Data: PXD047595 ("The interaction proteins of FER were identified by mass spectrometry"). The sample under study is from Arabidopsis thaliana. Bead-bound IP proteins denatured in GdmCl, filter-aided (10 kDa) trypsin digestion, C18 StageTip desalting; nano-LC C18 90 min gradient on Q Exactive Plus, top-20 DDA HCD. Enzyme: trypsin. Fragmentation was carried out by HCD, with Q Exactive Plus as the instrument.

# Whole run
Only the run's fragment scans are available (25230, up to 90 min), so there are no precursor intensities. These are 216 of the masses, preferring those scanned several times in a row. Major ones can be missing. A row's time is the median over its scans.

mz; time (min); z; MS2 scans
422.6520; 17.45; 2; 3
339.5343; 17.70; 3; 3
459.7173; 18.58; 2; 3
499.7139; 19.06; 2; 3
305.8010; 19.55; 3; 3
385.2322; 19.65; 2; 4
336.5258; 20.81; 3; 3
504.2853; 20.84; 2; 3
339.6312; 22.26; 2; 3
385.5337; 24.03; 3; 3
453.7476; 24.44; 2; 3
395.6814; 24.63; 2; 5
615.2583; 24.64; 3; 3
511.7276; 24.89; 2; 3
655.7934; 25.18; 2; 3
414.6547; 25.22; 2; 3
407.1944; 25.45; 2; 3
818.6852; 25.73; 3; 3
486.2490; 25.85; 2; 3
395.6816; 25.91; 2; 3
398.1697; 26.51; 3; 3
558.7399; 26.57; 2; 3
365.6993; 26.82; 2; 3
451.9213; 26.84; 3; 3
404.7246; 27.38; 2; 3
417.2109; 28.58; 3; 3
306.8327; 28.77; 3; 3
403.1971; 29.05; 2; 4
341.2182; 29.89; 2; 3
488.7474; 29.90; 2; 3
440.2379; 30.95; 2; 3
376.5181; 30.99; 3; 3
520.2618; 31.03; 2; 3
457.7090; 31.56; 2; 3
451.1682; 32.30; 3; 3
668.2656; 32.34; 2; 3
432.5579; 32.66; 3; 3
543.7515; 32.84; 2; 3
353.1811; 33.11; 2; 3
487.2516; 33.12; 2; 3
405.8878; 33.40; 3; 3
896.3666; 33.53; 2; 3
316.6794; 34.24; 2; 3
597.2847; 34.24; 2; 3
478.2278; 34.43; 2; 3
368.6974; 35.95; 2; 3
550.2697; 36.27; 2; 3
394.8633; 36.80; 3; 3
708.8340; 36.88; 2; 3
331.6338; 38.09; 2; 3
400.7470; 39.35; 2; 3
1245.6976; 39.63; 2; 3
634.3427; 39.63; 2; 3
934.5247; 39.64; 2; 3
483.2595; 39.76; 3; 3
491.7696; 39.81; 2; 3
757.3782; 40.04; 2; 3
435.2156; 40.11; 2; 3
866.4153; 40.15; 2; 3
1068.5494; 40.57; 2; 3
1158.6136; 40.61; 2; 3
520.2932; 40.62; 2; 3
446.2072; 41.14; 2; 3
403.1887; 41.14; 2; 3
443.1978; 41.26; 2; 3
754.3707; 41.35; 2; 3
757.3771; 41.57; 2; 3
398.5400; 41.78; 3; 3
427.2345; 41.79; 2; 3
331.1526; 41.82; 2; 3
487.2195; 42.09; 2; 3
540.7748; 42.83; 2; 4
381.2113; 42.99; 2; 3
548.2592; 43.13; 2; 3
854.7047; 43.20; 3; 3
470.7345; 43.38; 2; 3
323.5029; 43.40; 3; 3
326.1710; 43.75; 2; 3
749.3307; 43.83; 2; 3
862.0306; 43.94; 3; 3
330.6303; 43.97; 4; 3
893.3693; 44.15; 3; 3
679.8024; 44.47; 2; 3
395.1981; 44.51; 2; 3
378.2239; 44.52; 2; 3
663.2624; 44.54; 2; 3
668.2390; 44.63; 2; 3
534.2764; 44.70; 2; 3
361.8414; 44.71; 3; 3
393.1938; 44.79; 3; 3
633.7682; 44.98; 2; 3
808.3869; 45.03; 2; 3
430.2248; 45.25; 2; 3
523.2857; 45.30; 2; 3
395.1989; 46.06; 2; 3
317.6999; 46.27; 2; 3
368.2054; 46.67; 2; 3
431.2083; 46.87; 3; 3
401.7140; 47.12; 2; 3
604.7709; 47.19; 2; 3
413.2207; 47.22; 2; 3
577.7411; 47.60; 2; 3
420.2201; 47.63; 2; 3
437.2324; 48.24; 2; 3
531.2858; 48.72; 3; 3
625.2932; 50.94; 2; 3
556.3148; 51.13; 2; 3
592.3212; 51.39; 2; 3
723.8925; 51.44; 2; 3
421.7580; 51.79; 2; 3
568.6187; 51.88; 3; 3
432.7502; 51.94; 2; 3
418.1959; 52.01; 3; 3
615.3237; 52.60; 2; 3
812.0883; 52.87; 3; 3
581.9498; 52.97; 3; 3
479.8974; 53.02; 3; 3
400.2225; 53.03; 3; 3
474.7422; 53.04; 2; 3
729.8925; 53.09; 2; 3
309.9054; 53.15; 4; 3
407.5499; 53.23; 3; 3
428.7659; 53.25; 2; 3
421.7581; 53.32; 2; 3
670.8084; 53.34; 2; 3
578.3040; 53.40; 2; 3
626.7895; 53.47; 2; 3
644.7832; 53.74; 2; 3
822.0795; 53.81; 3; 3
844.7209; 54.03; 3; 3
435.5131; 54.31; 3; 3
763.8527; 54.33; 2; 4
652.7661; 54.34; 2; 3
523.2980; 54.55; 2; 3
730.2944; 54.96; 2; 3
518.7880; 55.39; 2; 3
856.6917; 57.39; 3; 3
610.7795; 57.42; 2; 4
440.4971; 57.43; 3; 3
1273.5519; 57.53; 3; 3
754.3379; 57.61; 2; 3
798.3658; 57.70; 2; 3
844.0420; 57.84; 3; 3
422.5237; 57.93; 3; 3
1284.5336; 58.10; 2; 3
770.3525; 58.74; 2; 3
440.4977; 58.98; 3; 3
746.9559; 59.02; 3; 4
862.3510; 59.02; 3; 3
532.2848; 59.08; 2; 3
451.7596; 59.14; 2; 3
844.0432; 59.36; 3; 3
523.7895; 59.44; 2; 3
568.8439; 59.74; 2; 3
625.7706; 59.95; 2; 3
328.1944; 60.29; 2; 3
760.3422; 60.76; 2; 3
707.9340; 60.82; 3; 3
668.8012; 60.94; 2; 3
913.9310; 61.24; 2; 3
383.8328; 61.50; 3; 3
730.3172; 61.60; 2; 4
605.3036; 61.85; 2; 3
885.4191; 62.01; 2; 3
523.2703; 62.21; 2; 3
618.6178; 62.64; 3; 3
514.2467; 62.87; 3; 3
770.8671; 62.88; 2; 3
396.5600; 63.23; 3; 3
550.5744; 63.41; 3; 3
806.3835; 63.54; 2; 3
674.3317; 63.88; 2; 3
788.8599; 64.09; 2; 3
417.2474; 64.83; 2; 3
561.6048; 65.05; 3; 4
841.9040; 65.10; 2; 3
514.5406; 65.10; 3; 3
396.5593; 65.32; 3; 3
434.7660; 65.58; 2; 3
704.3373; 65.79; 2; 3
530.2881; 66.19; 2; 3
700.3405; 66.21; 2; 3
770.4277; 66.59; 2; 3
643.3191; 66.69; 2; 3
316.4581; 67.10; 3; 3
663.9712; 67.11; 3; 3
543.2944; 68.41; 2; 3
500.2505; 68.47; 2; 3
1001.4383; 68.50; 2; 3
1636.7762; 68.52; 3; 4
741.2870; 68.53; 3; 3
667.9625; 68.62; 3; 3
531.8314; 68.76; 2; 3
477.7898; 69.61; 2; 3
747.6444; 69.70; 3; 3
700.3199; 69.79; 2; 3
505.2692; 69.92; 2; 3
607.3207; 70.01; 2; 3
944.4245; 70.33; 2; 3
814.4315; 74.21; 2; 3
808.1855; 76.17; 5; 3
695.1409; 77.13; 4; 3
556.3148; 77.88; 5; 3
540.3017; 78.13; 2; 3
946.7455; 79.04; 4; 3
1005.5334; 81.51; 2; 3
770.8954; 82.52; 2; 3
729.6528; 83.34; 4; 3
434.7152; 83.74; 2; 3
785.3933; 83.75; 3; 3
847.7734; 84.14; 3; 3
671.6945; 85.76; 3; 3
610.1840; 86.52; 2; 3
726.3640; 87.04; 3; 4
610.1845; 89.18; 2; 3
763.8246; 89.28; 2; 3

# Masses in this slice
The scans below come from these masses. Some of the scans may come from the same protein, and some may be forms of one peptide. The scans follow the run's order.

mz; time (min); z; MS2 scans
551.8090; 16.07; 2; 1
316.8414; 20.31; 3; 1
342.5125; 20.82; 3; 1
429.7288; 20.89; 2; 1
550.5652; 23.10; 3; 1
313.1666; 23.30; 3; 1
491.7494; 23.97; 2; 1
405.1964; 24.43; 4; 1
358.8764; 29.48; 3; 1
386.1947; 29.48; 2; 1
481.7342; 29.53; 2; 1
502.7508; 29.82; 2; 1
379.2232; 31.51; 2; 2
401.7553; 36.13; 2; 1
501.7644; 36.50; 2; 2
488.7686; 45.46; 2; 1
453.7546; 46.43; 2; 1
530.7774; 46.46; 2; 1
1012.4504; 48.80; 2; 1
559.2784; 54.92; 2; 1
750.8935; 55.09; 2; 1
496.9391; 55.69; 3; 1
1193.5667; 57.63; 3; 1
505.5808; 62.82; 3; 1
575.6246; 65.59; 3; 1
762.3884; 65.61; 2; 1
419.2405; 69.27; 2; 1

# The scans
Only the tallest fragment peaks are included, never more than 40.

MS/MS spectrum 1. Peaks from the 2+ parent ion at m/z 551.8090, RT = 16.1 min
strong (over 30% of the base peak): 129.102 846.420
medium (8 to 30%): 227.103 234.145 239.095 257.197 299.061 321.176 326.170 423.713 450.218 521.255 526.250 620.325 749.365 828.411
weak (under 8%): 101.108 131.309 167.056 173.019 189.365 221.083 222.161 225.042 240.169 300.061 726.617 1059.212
Identified fragments:
101.108 → a1
129.102 → y1-H2O
227.103 → int(PE)
234.145 → y2
240.169 → b2-NH3
257.197 → b2
321.176 → y3
326.170 → int(PEV)
423.713 → y8++
450.218 → y4
521.255 → y5
526.250 → int(PEVAE)
620.325 → y6
749.365 → y7
828.411 → y8-H2O
846.420 → y8
Peptide: KKPEVAESSK
Chance of being right: 99%

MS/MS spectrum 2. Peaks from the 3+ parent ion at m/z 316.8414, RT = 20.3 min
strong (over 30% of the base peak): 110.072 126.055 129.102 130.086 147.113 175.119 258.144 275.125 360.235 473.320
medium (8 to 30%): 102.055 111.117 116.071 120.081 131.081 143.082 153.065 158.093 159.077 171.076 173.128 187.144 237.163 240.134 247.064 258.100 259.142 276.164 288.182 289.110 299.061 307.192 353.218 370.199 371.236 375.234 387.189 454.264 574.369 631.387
Identified fragments:
102.055 → a1
158.093 → y1-NH3
175.119 → y1
237.163 → y4++
307.192 → y6-H2O++
360.235 → y3
473.320 → y4
574.369 → y5
631.387 → y6
Peptide: ESTGTIGKR
Chance of being right: 99%

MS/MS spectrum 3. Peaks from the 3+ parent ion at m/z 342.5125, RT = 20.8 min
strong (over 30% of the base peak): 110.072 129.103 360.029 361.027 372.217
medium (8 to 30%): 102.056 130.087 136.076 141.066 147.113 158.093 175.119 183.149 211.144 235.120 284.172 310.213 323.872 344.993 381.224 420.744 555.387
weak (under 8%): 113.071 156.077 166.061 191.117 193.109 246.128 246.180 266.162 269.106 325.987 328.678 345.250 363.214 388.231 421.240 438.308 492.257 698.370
Identified fragments:
102.056 → immonium E
110.072 → immonium H
129.103 → y1-H2O
130.087 → y1-NH3
147.113 → y1
191.117 → y3++
266.162 → y2-H2O
284.172 → y2
363.214 → y3-H2O
381.224 → y3
492.257 → y4-H2O
Peptide: NC[Carbamidomethyl]LKEPHK
Chance of being right: 90%

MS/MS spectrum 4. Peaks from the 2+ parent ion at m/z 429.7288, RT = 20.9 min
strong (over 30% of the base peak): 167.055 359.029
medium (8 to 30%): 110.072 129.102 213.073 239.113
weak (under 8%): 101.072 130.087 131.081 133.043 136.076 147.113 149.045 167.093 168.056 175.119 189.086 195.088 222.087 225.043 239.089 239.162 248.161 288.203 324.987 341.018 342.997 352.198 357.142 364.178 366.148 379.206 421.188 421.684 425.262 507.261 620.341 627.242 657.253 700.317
Identified fragments:
101.072 → immonium Q
110.072 → immonium H
129.102 → y1-H2O
130.087 → y1-NH3
147.113 → y1
239.113 → b2
248.161 → y2
352.198 → b3
379.206 → y6++
507.261 → y4
620.341 → y5
Peptide: THIMQTK
Chance of being right: 99%

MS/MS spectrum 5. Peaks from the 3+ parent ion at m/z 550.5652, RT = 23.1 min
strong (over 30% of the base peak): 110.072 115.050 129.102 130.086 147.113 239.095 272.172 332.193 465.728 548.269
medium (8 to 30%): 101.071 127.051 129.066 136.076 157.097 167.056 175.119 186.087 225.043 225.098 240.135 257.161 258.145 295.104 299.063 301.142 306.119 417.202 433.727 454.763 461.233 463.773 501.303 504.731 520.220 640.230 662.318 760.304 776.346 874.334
Identified fragments:
101.071 → immonium Q
110.072 → immonium H
115.050 → b2
129.102 → y1-H2O
130.086 → y1-NH3
136.076 → immonium Y
147.113 → y1
257.161 → y2-H2O
258.145 → y2-NH3
332.193 → y3
461.233 → y4
548.269 → y5
640.230 → b7
662.318 → y6
776.346 → y7
874.334 → b9
Peptide: GGDGEHSYANNSEGQK
Chance of being right: 99%

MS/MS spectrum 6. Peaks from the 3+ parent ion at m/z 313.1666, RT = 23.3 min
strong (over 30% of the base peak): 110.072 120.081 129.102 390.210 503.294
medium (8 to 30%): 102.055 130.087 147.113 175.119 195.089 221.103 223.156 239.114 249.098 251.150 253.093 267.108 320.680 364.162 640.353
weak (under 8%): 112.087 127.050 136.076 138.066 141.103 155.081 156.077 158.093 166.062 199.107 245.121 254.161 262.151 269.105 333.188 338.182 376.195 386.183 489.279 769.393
Identified fragments:
102.055 → immonium E
110.072 → immonium H
112.087 → immonium R-NH3
141.103 → a2
158.093 → y1-NH3
175.119 → y1
223.156 → int(HL-CO)
239.114 → int(EH-CO)
245.121 → y2-NH3
249.098 → int(EH-H2O)
251.150 → int(HL)
262.151 → y2
267.108 → int(EH)
320.680 → y6++
333.188 → y3
364.162 → int(PEH)
376.195 → y7-H2O++
390.210 → y4
503.294 → y5
640.353 → y6
769.393 → y7
Peptide: APEHLGASR
Chance of being right: 99%

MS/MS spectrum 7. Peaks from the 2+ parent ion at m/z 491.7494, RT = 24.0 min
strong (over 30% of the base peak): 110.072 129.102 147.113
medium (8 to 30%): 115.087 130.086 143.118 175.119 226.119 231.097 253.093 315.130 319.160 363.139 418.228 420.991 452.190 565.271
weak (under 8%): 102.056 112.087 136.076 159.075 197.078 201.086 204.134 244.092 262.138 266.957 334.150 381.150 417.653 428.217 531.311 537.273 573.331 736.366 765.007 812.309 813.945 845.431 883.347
Identified fragments:
110.072 → immonium H
129.102 → y1-H2O
130.086 → y1-NH3
147.113 → y1
244.092 → int(DQ)
253.093 → b2
262.138 → y2
315.130 → int(DQA)
319.160 → y3
363.139 → b3-H2O
381.150 → b3
418.228 → y4
452.190 → b4
531.311 → y5
537.273 → a5
565.271 → b5
845.431 → y8
Peptide: HDQALVGDK
Chance of being right: 99%

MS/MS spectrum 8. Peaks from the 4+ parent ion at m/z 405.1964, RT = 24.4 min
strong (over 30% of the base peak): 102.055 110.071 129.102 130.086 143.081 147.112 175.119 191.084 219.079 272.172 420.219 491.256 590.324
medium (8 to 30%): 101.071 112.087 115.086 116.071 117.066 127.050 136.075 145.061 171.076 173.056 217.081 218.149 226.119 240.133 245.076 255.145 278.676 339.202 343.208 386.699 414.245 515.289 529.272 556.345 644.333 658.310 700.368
Identified fragments:
102.055 → immonium E
112.087 → immonium R-NH3
117.066 → a2
127.050 → b2-H2O
145.061 → b2
175.119 → y1
240.133 → int(AAP)
255.145 → y2-NH3
272.172 → y2
343.208 → y3
414.245 → y4
515.289 → y5
644.333 → y6
Peptide: SGDEAEKKEETAAPR
Chance of being right: 99%

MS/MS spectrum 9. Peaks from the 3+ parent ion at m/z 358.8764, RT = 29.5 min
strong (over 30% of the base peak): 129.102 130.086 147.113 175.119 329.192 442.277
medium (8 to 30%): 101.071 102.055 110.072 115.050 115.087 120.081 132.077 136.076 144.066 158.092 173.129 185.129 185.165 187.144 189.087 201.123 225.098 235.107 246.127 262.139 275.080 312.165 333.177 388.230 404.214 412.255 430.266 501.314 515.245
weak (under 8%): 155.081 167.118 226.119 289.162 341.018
Identified fragments:
101.071 → immonium Q
129.102 → y1-H2O
130.086 → y1-NH3
147.113 → y1
262.139 → y2
333.177 → y3
404.214 → y4
412.255 → b4-H2O
430.266 → b4
515.245 → y5-NH3
Peptide: KTVTIQAADK
Chance of being right: 99%

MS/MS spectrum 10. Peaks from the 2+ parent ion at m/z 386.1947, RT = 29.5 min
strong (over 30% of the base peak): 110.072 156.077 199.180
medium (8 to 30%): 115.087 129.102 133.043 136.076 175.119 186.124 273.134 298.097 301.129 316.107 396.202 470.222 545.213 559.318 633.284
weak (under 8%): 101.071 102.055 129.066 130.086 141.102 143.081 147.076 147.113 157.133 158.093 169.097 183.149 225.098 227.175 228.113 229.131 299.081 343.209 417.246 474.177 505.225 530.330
Identified fragments:
101.071 → int(AG-CO)
110.072 → immonium H
129.066 → int(AG)
133.043 → immonium C(cam)
156.077 → y1
199.180 → a2
227.175 → b2
298.097 → y2-H2O
316.107 → y2
474.177 → y4
545.213 → y5
Peptide: ILAGTC[Carbamidomethyl]H
Chance of being right: 95%

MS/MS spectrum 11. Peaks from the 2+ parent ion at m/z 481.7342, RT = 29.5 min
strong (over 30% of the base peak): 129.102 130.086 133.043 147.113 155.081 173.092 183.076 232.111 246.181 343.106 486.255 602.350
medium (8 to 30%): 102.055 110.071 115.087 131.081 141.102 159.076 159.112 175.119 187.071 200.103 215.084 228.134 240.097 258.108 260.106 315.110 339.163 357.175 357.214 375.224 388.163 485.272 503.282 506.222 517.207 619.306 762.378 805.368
Identified fragments:
102.055 → a1
129.102 → y1-H2O
130.086 → y1-NH3
133.043 → immonium C(cam)
147.113 → y1
173.092 → a2
183.076 → b2-H2O
228.134 → int(VQ)
232.111 → int(C[Carbamidomethyl]V-CO)
240.097 → int(QE-H2O)
246.181 → y2
258.108 → int(QE)
260.106 → int(C[Carbamidomethyl]V)
339.163 → int(VQE-H2O)
343.106 → b3-H2O
357.175 → int(VQE)
357.214 → y3-H2O
375.224 → y3
388.163 → int(C[Carbamidomethyl]VQ)
485.272 → y4-H2O
486.255 → y4-NH3
503.282 → y4
517.207 → int(C[Carbamidomethyl]VQE)
602.350 → y5
762.378 → y6
Peptide: EAC[Carbamidomethyl]VQEVK
Chance of being right: 99%

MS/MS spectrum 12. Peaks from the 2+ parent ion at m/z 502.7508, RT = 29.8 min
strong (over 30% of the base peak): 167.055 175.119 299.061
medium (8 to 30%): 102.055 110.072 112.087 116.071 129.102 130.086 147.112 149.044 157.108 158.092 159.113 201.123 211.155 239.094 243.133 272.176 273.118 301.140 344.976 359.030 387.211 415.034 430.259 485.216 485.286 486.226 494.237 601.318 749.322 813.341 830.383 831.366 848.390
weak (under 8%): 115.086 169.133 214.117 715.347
Identified fragments:
112.087 → immonium R-NH3
157.108 → y1-H2O
158.092 → y1-NH3
175.119 → y1
273.118 → y2-NH3
387.211 → b3
485.216 → b4-NH3
486.226 → y4-NH3
494.237 → prec-NH3++
601.318 → b5
715.347 → b6
749.322 → y6
813.341 → b7-NH3
830.383 → b7
831.366 → y7-NH3
848.390 → y7
Peptide: RVMDVNDR
Chance of being right: 99%

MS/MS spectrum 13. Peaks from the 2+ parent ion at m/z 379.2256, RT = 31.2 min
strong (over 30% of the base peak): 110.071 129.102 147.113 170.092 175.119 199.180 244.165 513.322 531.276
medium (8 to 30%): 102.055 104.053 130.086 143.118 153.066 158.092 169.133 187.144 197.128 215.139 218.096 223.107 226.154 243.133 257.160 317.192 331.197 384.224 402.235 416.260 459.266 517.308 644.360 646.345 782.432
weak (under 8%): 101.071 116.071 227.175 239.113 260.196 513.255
Identified fragments:
102.055 → immonium E
129.102 → y1-H2O
130.086 → y1-NH3
147.113 → y1
199.180 → a2
226.154 → y2-H2O
227.175 → b2
244.165 → y2
331.197 → y3
384.224 → y4-H2O
402.235 → y4
531.276 → y5
644.360 → y6
Peptide: LIEASPK
Chance of being right: 98%

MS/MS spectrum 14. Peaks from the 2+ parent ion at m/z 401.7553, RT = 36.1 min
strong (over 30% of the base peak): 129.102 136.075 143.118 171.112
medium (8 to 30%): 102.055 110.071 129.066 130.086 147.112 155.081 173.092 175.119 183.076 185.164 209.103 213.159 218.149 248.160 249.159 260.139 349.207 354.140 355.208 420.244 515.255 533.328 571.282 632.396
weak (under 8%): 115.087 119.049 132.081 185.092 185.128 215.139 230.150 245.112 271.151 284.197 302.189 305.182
Identified fragments:
129.102 → y1-H2O
130.086 → y1-NH3
143.118 → a2
147.112 → y1
155.081 → int(AT-H2O)
171.112 → b2
173.092 → int(AT)
185.128 → int(LA)
185.164 → int(VL-CO)
213.159 → int(VL)
230.150 → y2-H2O
248.160 → y2
284.197 → int(VLA)
349.207 → y3
420.244 → y4
533.328 → y5
632.396 → y6
Peptide: AVVLATTK
Chance of being right: 99%

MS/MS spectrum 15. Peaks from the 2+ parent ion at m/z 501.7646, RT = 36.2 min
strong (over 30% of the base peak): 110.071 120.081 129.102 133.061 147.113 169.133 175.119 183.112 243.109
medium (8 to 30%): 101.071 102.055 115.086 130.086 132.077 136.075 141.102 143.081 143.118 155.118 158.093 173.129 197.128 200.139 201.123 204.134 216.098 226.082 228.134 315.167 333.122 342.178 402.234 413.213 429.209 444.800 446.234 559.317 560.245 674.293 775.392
Identified fragments:
101.071 → immonium Q
129.102 → y1-H2O
130.086 → y1-NH3
147.113 → y1
200.139 → a2
204.134 → y2
228.134 → b2
315.167 → y3-NH3
429.209 → y4-NH3
446.234 → y4
559.317 → y5
775.392 → y7
Peptide: INTDLNQGK
Chance of being right: 99%

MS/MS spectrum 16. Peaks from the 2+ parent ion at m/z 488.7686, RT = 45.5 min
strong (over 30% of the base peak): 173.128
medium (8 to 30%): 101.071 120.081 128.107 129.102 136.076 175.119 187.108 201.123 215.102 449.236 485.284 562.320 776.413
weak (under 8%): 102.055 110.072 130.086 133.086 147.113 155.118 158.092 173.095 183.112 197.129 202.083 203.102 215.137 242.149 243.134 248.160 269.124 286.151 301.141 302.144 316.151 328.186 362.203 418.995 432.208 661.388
Identified fragments:
129.102 → y1-H2O
130.086 → y1-NH3
147.113 → y1
173.128 → a2
183.112 → b2-H2O
187.108 → int(VD-CO)
201.123 → b2
202.083 → int(SN)
215.102 → int(VD)
248.160 → y2
316.151 → b3
328.186 → int(DVL)
362.203 → y3
432.208 → y4-NH3
449.236 → y4
562.320 → y5
661.388 → y6
776.413 → y7
Peptide: TVDVLSNTK
Chance of being right: 99%

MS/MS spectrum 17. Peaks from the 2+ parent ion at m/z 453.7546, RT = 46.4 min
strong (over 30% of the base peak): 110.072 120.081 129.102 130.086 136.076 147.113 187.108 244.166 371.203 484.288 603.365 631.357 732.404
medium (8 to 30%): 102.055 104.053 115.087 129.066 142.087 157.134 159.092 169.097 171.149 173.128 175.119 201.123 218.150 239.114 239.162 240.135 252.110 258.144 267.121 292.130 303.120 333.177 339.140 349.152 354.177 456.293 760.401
Identified fragments: no assignments
Peptide: unknown

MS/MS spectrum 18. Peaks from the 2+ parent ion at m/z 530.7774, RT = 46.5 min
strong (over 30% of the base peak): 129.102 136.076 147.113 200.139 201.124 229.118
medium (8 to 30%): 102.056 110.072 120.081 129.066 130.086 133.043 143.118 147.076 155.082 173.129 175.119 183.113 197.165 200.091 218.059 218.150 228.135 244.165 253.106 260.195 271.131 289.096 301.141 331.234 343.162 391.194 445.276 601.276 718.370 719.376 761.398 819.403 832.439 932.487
Identified fragments:
102.056 → immonium E
129.102 → y1-H2O
130.086 → y1-NH3
133.043 → immonium C(cam)
147.113 → y1
200.139 → y2-H2O
201.124 → a2
218.150 → y2
229.118 → b2
289.096 → int(AGC[Carbamidomethyl])
331.234 → y3
445.276 → y4
761.398 → y7
832.439 → y8
Peptide: VEAGC[Carbamidomethyl]VNLAK
Chance of being right: 99%

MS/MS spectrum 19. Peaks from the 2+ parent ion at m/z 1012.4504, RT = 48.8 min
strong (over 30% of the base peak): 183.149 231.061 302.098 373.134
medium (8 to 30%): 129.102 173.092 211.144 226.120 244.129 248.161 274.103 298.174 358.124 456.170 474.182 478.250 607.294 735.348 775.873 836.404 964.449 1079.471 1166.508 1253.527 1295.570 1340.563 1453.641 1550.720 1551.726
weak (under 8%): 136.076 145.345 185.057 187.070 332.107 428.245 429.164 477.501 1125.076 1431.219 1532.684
Identified fragments:
129.102 → y1-H2O
173.092 → int(AT)
183.149 → int(PL-CO)
187.070 → int(DA)
211.144 → int(PL)
231.061 → b2
244.129 → int(AAT)
248.161 → y2
274.103 → a3
298.174 → int(PLS)
302.098 → b3
373.134 → b4
456.170 → b5-H2O
474.182 → b5
478.250 → y4
607.294 → y5
735.348 → y6
775.873 → y14++
836.404 → y7
964.449 → y8
1079.471 → y9
1166.508 → y10
1253.527 → y11
1340.563 → y12
1453.641 → y13
1532.684 → y14-H2O
1550.720 → y14
1551.726 → y14 M+1
Peptide: DDAATPLSSSDQTQETETK
Chance of being right: 99%

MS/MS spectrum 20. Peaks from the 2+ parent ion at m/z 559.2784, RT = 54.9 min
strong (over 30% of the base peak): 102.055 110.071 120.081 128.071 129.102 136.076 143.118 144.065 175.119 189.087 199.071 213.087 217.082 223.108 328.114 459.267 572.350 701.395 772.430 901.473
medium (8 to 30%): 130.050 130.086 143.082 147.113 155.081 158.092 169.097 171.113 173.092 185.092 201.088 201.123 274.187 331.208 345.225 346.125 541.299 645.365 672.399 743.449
Identified fragments:
102.055 → immonium E
143.118 → int(AV-CO)
158.092 → y1-NH3
171.113 → int(AV)
173.092 → int(EA-CO)
175.119 → y1
189.087 → a2
199.071 → b2-H2O
201.088 → int(EA)
217.082 → b2
274.187 → y2
328.114 → b3-H2O
345.225 → y3
346.125 → b3
459.267 → y4
572.350 → y5
701.395 → y6
772.430 → y7
901.473 → y8
Peptide: DTEAELNAVR
Chance of being right: 99%

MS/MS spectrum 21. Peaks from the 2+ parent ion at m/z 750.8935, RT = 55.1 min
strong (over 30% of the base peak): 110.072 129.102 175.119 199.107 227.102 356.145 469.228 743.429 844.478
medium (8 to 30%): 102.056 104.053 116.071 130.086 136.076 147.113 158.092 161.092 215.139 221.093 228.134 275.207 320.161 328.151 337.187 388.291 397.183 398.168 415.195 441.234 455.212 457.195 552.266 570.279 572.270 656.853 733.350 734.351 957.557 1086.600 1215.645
Identified fragments:
102.056 → immonium E
129.102 → y1-H2O
130.086 → y1-NH3
147.113 → y1
161.092 → a2
275.207 → y2
328.151 → int(TPE)
356.145 → int(PEE)
388.291 → y3
441.234 → int(ELTP)
457.195 → int(TPEE)
469.228 → int(PEEL)
570.279 → int(PEELT)
656.853 → y11++
743.429 → y6
844.478 → y7
957.557 → y8
1086.600 → y9
1215.645 → y10
Peptide: TSPEELTPEEIKK
Chance of being right: 99%

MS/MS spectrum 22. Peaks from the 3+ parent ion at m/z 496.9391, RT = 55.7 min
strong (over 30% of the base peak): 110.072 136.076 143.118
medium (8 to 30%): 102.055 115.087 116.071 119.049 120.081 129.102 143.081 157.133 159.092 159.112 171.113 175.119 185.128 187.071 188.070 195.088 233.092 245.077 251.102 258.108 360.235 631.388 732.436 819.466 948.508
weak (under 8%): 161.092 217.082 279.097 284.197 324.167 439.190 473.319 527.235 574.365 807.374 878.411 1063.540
Compared with scan 2, the neutral mass is about 540.29 Da heavier. Recurring here: scan 2's y1, y3, y4, y5 and y6.
Identified fragments:
102.055 → immonium E
143.118 → a2
171.113 → b2
175.119 → y1
258.108 → int(AAD)
284.197 → b3
360.235 → y3
473.319 → y4
574.365 → y5
631.388 → y6
732.436 → y7
819.466 → y8
948.508 → y9
1063.540 → y10
Peptide: GILAADESTGTIGKR
Chance of being right: 99%

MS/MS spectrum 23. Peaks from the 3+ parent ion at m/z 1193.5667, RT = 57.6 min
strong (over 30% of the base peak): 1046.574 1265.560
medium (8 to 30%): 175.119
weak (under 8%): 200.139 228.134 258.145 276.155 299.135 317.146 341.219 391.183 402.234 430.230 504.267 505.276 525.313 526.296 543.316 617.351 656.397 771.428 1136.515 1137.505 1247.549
Identified fragments: no assignments
Peptide: no peptide assigned

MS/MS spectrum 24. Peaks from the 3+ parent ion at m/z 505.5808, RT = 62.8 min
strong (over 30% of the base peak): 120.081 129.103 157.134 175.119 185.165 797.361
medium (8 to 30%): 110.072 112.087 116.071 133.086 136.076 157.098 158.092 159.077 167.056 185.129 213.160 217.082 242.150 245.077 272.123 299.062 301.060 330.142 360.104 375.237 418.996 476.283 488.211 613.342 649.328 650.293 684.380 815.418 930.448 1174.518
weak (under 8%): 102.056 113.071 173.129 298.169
Identified fragments:
102.056 → immonium E
110.072 → immonium H
112.087 → immonium R-NH3
129.103 → int(GV-CO)
157.098 → int(GV)
157.134 → a2
158.092 → y1-NH3
175.119 → y1
185.129 → b2
217.082 → int(DE-CO)
242.150 → b3
245.077 → int(DE)
272.123 → int(GVD)
298.169 → y5-H2O++
360.104 → int(DED)
375.237 → y3
476.283 → y4
613.342 → y5
684.380 → y6
815.418 → y7
930.448 → y8
1174.518 → y10
Peptide: ALGVDEDMAHTSIR
Chance of being right: 99%

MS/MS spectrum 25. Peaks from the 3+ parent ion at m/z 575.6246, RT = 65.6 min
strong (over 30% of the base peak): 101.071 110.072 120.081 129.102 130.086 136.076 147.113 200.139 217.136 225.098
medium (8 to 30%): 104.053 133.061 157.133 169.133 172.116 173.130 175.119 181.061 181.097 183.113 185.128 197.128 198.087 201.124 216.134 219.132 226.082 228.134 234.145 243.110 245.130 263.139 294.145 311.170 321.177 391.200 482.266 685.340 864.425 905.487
Identified fragments:
101.071 → a1
120.081 → immonium F
129.102 → y1-H2O
130.086 → y1-NH3
136.076 → immonium Y
147.113 → y1
173.130 → int(IS-CO)
183.113 → int(IS-H2O)
200.139 → int(NI-CO)
201.124 → int(IS)
216.134 → y2-H2O
225.098 → b2-H2O
226.082 → b2-NH3
228.134 → int(NI)
234.145 → y2
243.110 → b2
245.130 → int(PF)
321.177 → y3
391.200 → int(NIY)
482.266 → y8++
685.340 → y11++
Peptide: QNIYQDERPFISSK
Chance of being right: 90%

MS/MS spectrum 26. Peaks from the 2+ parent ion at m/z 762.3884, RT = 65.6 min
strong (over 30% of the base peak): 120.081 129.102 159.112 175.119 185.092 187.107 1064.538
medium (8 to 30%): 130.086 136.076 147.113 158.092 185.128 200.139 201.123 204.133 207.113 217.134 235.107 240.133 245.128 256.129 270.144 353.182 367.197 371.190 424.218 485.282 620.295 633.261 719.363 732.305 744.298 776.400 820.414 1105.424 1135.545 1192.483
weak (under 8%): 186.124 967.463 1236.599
Identified fragments:
120.081 → immonium F
158.092 → y1-NH3
159.112 → a2
175.119 → y1
187.107 → b2
201.123 → int(VT)
217.134 → int(PF-CO)
245.128 → int(PF)
270.144 → b3-H2O
371.190 → b4-H2O
620.295 → y5
719.363 → y6
820.414 → y7
1064.538 → y9
1236.599 → y11
Peptide: SVTTAPFTVQTSER
Chance of being right: 99%

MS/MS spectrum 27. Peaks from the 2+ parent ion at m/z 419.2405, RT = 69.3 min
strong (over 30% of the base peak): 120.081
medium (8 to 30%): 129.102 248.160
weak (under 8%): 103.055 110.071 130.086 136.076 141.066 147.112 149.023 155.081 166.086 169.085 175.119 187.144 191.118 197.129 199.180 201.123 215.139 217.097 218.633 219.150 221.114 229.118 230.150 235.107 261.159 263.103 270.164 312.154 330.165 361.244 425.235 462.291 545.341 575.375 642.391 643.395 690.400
Identified fragments:
120.081 → immonium F
129.102 → y1-H2O
130.086 → y1-NH3
147.112 → y1
187.144 → int(IT-CO)
197.129 → int(IT-H2O)
201.123 → int(DI-CO)
215.139 → int(IT)
229.118 → int(DI)
230.150 → y2-H2O
235.107 → a2
248.160 → y2
263.103 → b2
312.154 → int(DIT-H2O)
330.165 → int(DIT)
361.244 → y3
462.291 → y4
575.375 → y5
690.400 → y6
Peptide: FDITLTK
Chance of being right: 95%

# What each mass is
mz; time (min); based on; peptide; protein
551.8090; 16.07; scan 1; KKPEVAESSK; CNX1
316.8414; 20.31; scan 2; ESTGTIGKR; FBA8 (or a close relative)
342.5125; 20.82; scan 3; NC[Carbamidomethyl]LKEPHK; At1g51650
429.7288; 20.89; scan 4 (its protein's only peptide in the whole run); THIMQTK; AP2M (rests on one peptide)
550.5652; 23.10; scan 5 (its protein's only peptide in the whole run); GGDGEHSYANNSEGQK; hypothetical protein (A0A7G2FGQ0) (rests on one peptide)
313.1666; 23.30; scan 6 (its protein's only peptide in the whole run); APEHLGASR; GDI2 (rests on one peptide)
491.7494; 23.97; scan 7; HDQALVGDK; SBE2.2 (or a close relative)
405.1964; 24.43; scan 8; SGDEAEKKEETAAPR; CNX1
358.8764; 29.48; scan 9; KTVTIQAADK; RPL28A
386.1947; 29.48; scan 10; ILAGTC[Carbamidomethyl]H; RPS11A (or a close relative)
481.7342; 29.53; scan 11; EAC[Carbamidomethyl]VQEVK; At3g62120
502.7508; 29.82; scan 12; RVMDVNDR; THFS
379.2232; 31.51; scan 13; LIEASPK; NIFS1
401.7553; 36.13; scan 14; AVVLATTK; RPL28A
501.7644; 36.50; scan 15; INTDLNQGK; MKK4
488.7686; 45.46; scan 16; TVDVLSNTK; NTRC
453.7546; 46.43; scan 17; unknown; -
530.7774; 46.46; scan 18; VEAGC[Carbamidomethyl]VNLAK; THFS
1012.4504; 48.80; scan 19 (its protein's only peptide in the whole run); DDAATPLSSSDQTQETETK; hypothetical protein (A0A178W6Q7) (rests on one peptide)
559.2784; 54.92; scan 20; DTEAELNAVR; THFS
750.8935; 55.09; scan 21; TSPEELTPEEIKK; THFS
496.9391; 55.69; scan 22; GILAADESTGTIGKR; FBA8 (or a close relative)
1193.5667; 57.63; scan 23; unknown; -
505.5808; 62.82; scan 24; ALGVDEDMAHTSIR; NIFS1
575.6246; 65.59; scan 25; QNIYQDERPFISSK; GGAT1 (or a close relative)
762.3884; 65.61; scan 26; SVTTAPFTVQTSER; NTRC
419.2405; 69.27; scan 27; FDITLTK; NTRC

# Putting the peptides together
- Scans 1 and 8: 2 peptides of Calnexin homolog 1 (CNX1, P29402). These scans cover residues 498-522 of its 530 residues.
- Scans 2 and 22: 2 peptides of Fructose-bisphosphate aldolase 8, cytosolic (FBA8, Q9LF98). These scans cover residues 25-39 of its 358 residues. Each could also come from a close relative.
- Scans 9 and 14: 2 peptides of Large ribosomal subunit protein eL28z (RPL28A, O82204). These scans cover residues 55-64 and 67-74 of its 143 residues.
- Scans 12, 18, 20 and 21: 4 peptides of Formate--tetrahydrofolate ligase (THFS, Q9SPK5). These scans cover residues 204-216, 231-238, 430-439 and 461-470 of its 634 residues.
- Scans 13 and 24: 2 peptides of Cysteine desulfurase, mitochondrial (NIFS1, O49543). These scans cover residues 109-115 and 390-403 of its 453 residues.
- Scans 16, 26 and 27: 3 peptides of NADPH-dependent thioredoxin reductase 3 (NTRC, O22229). These scans cover residues 170-183, 288-296 and 421-427 of its 529 residues.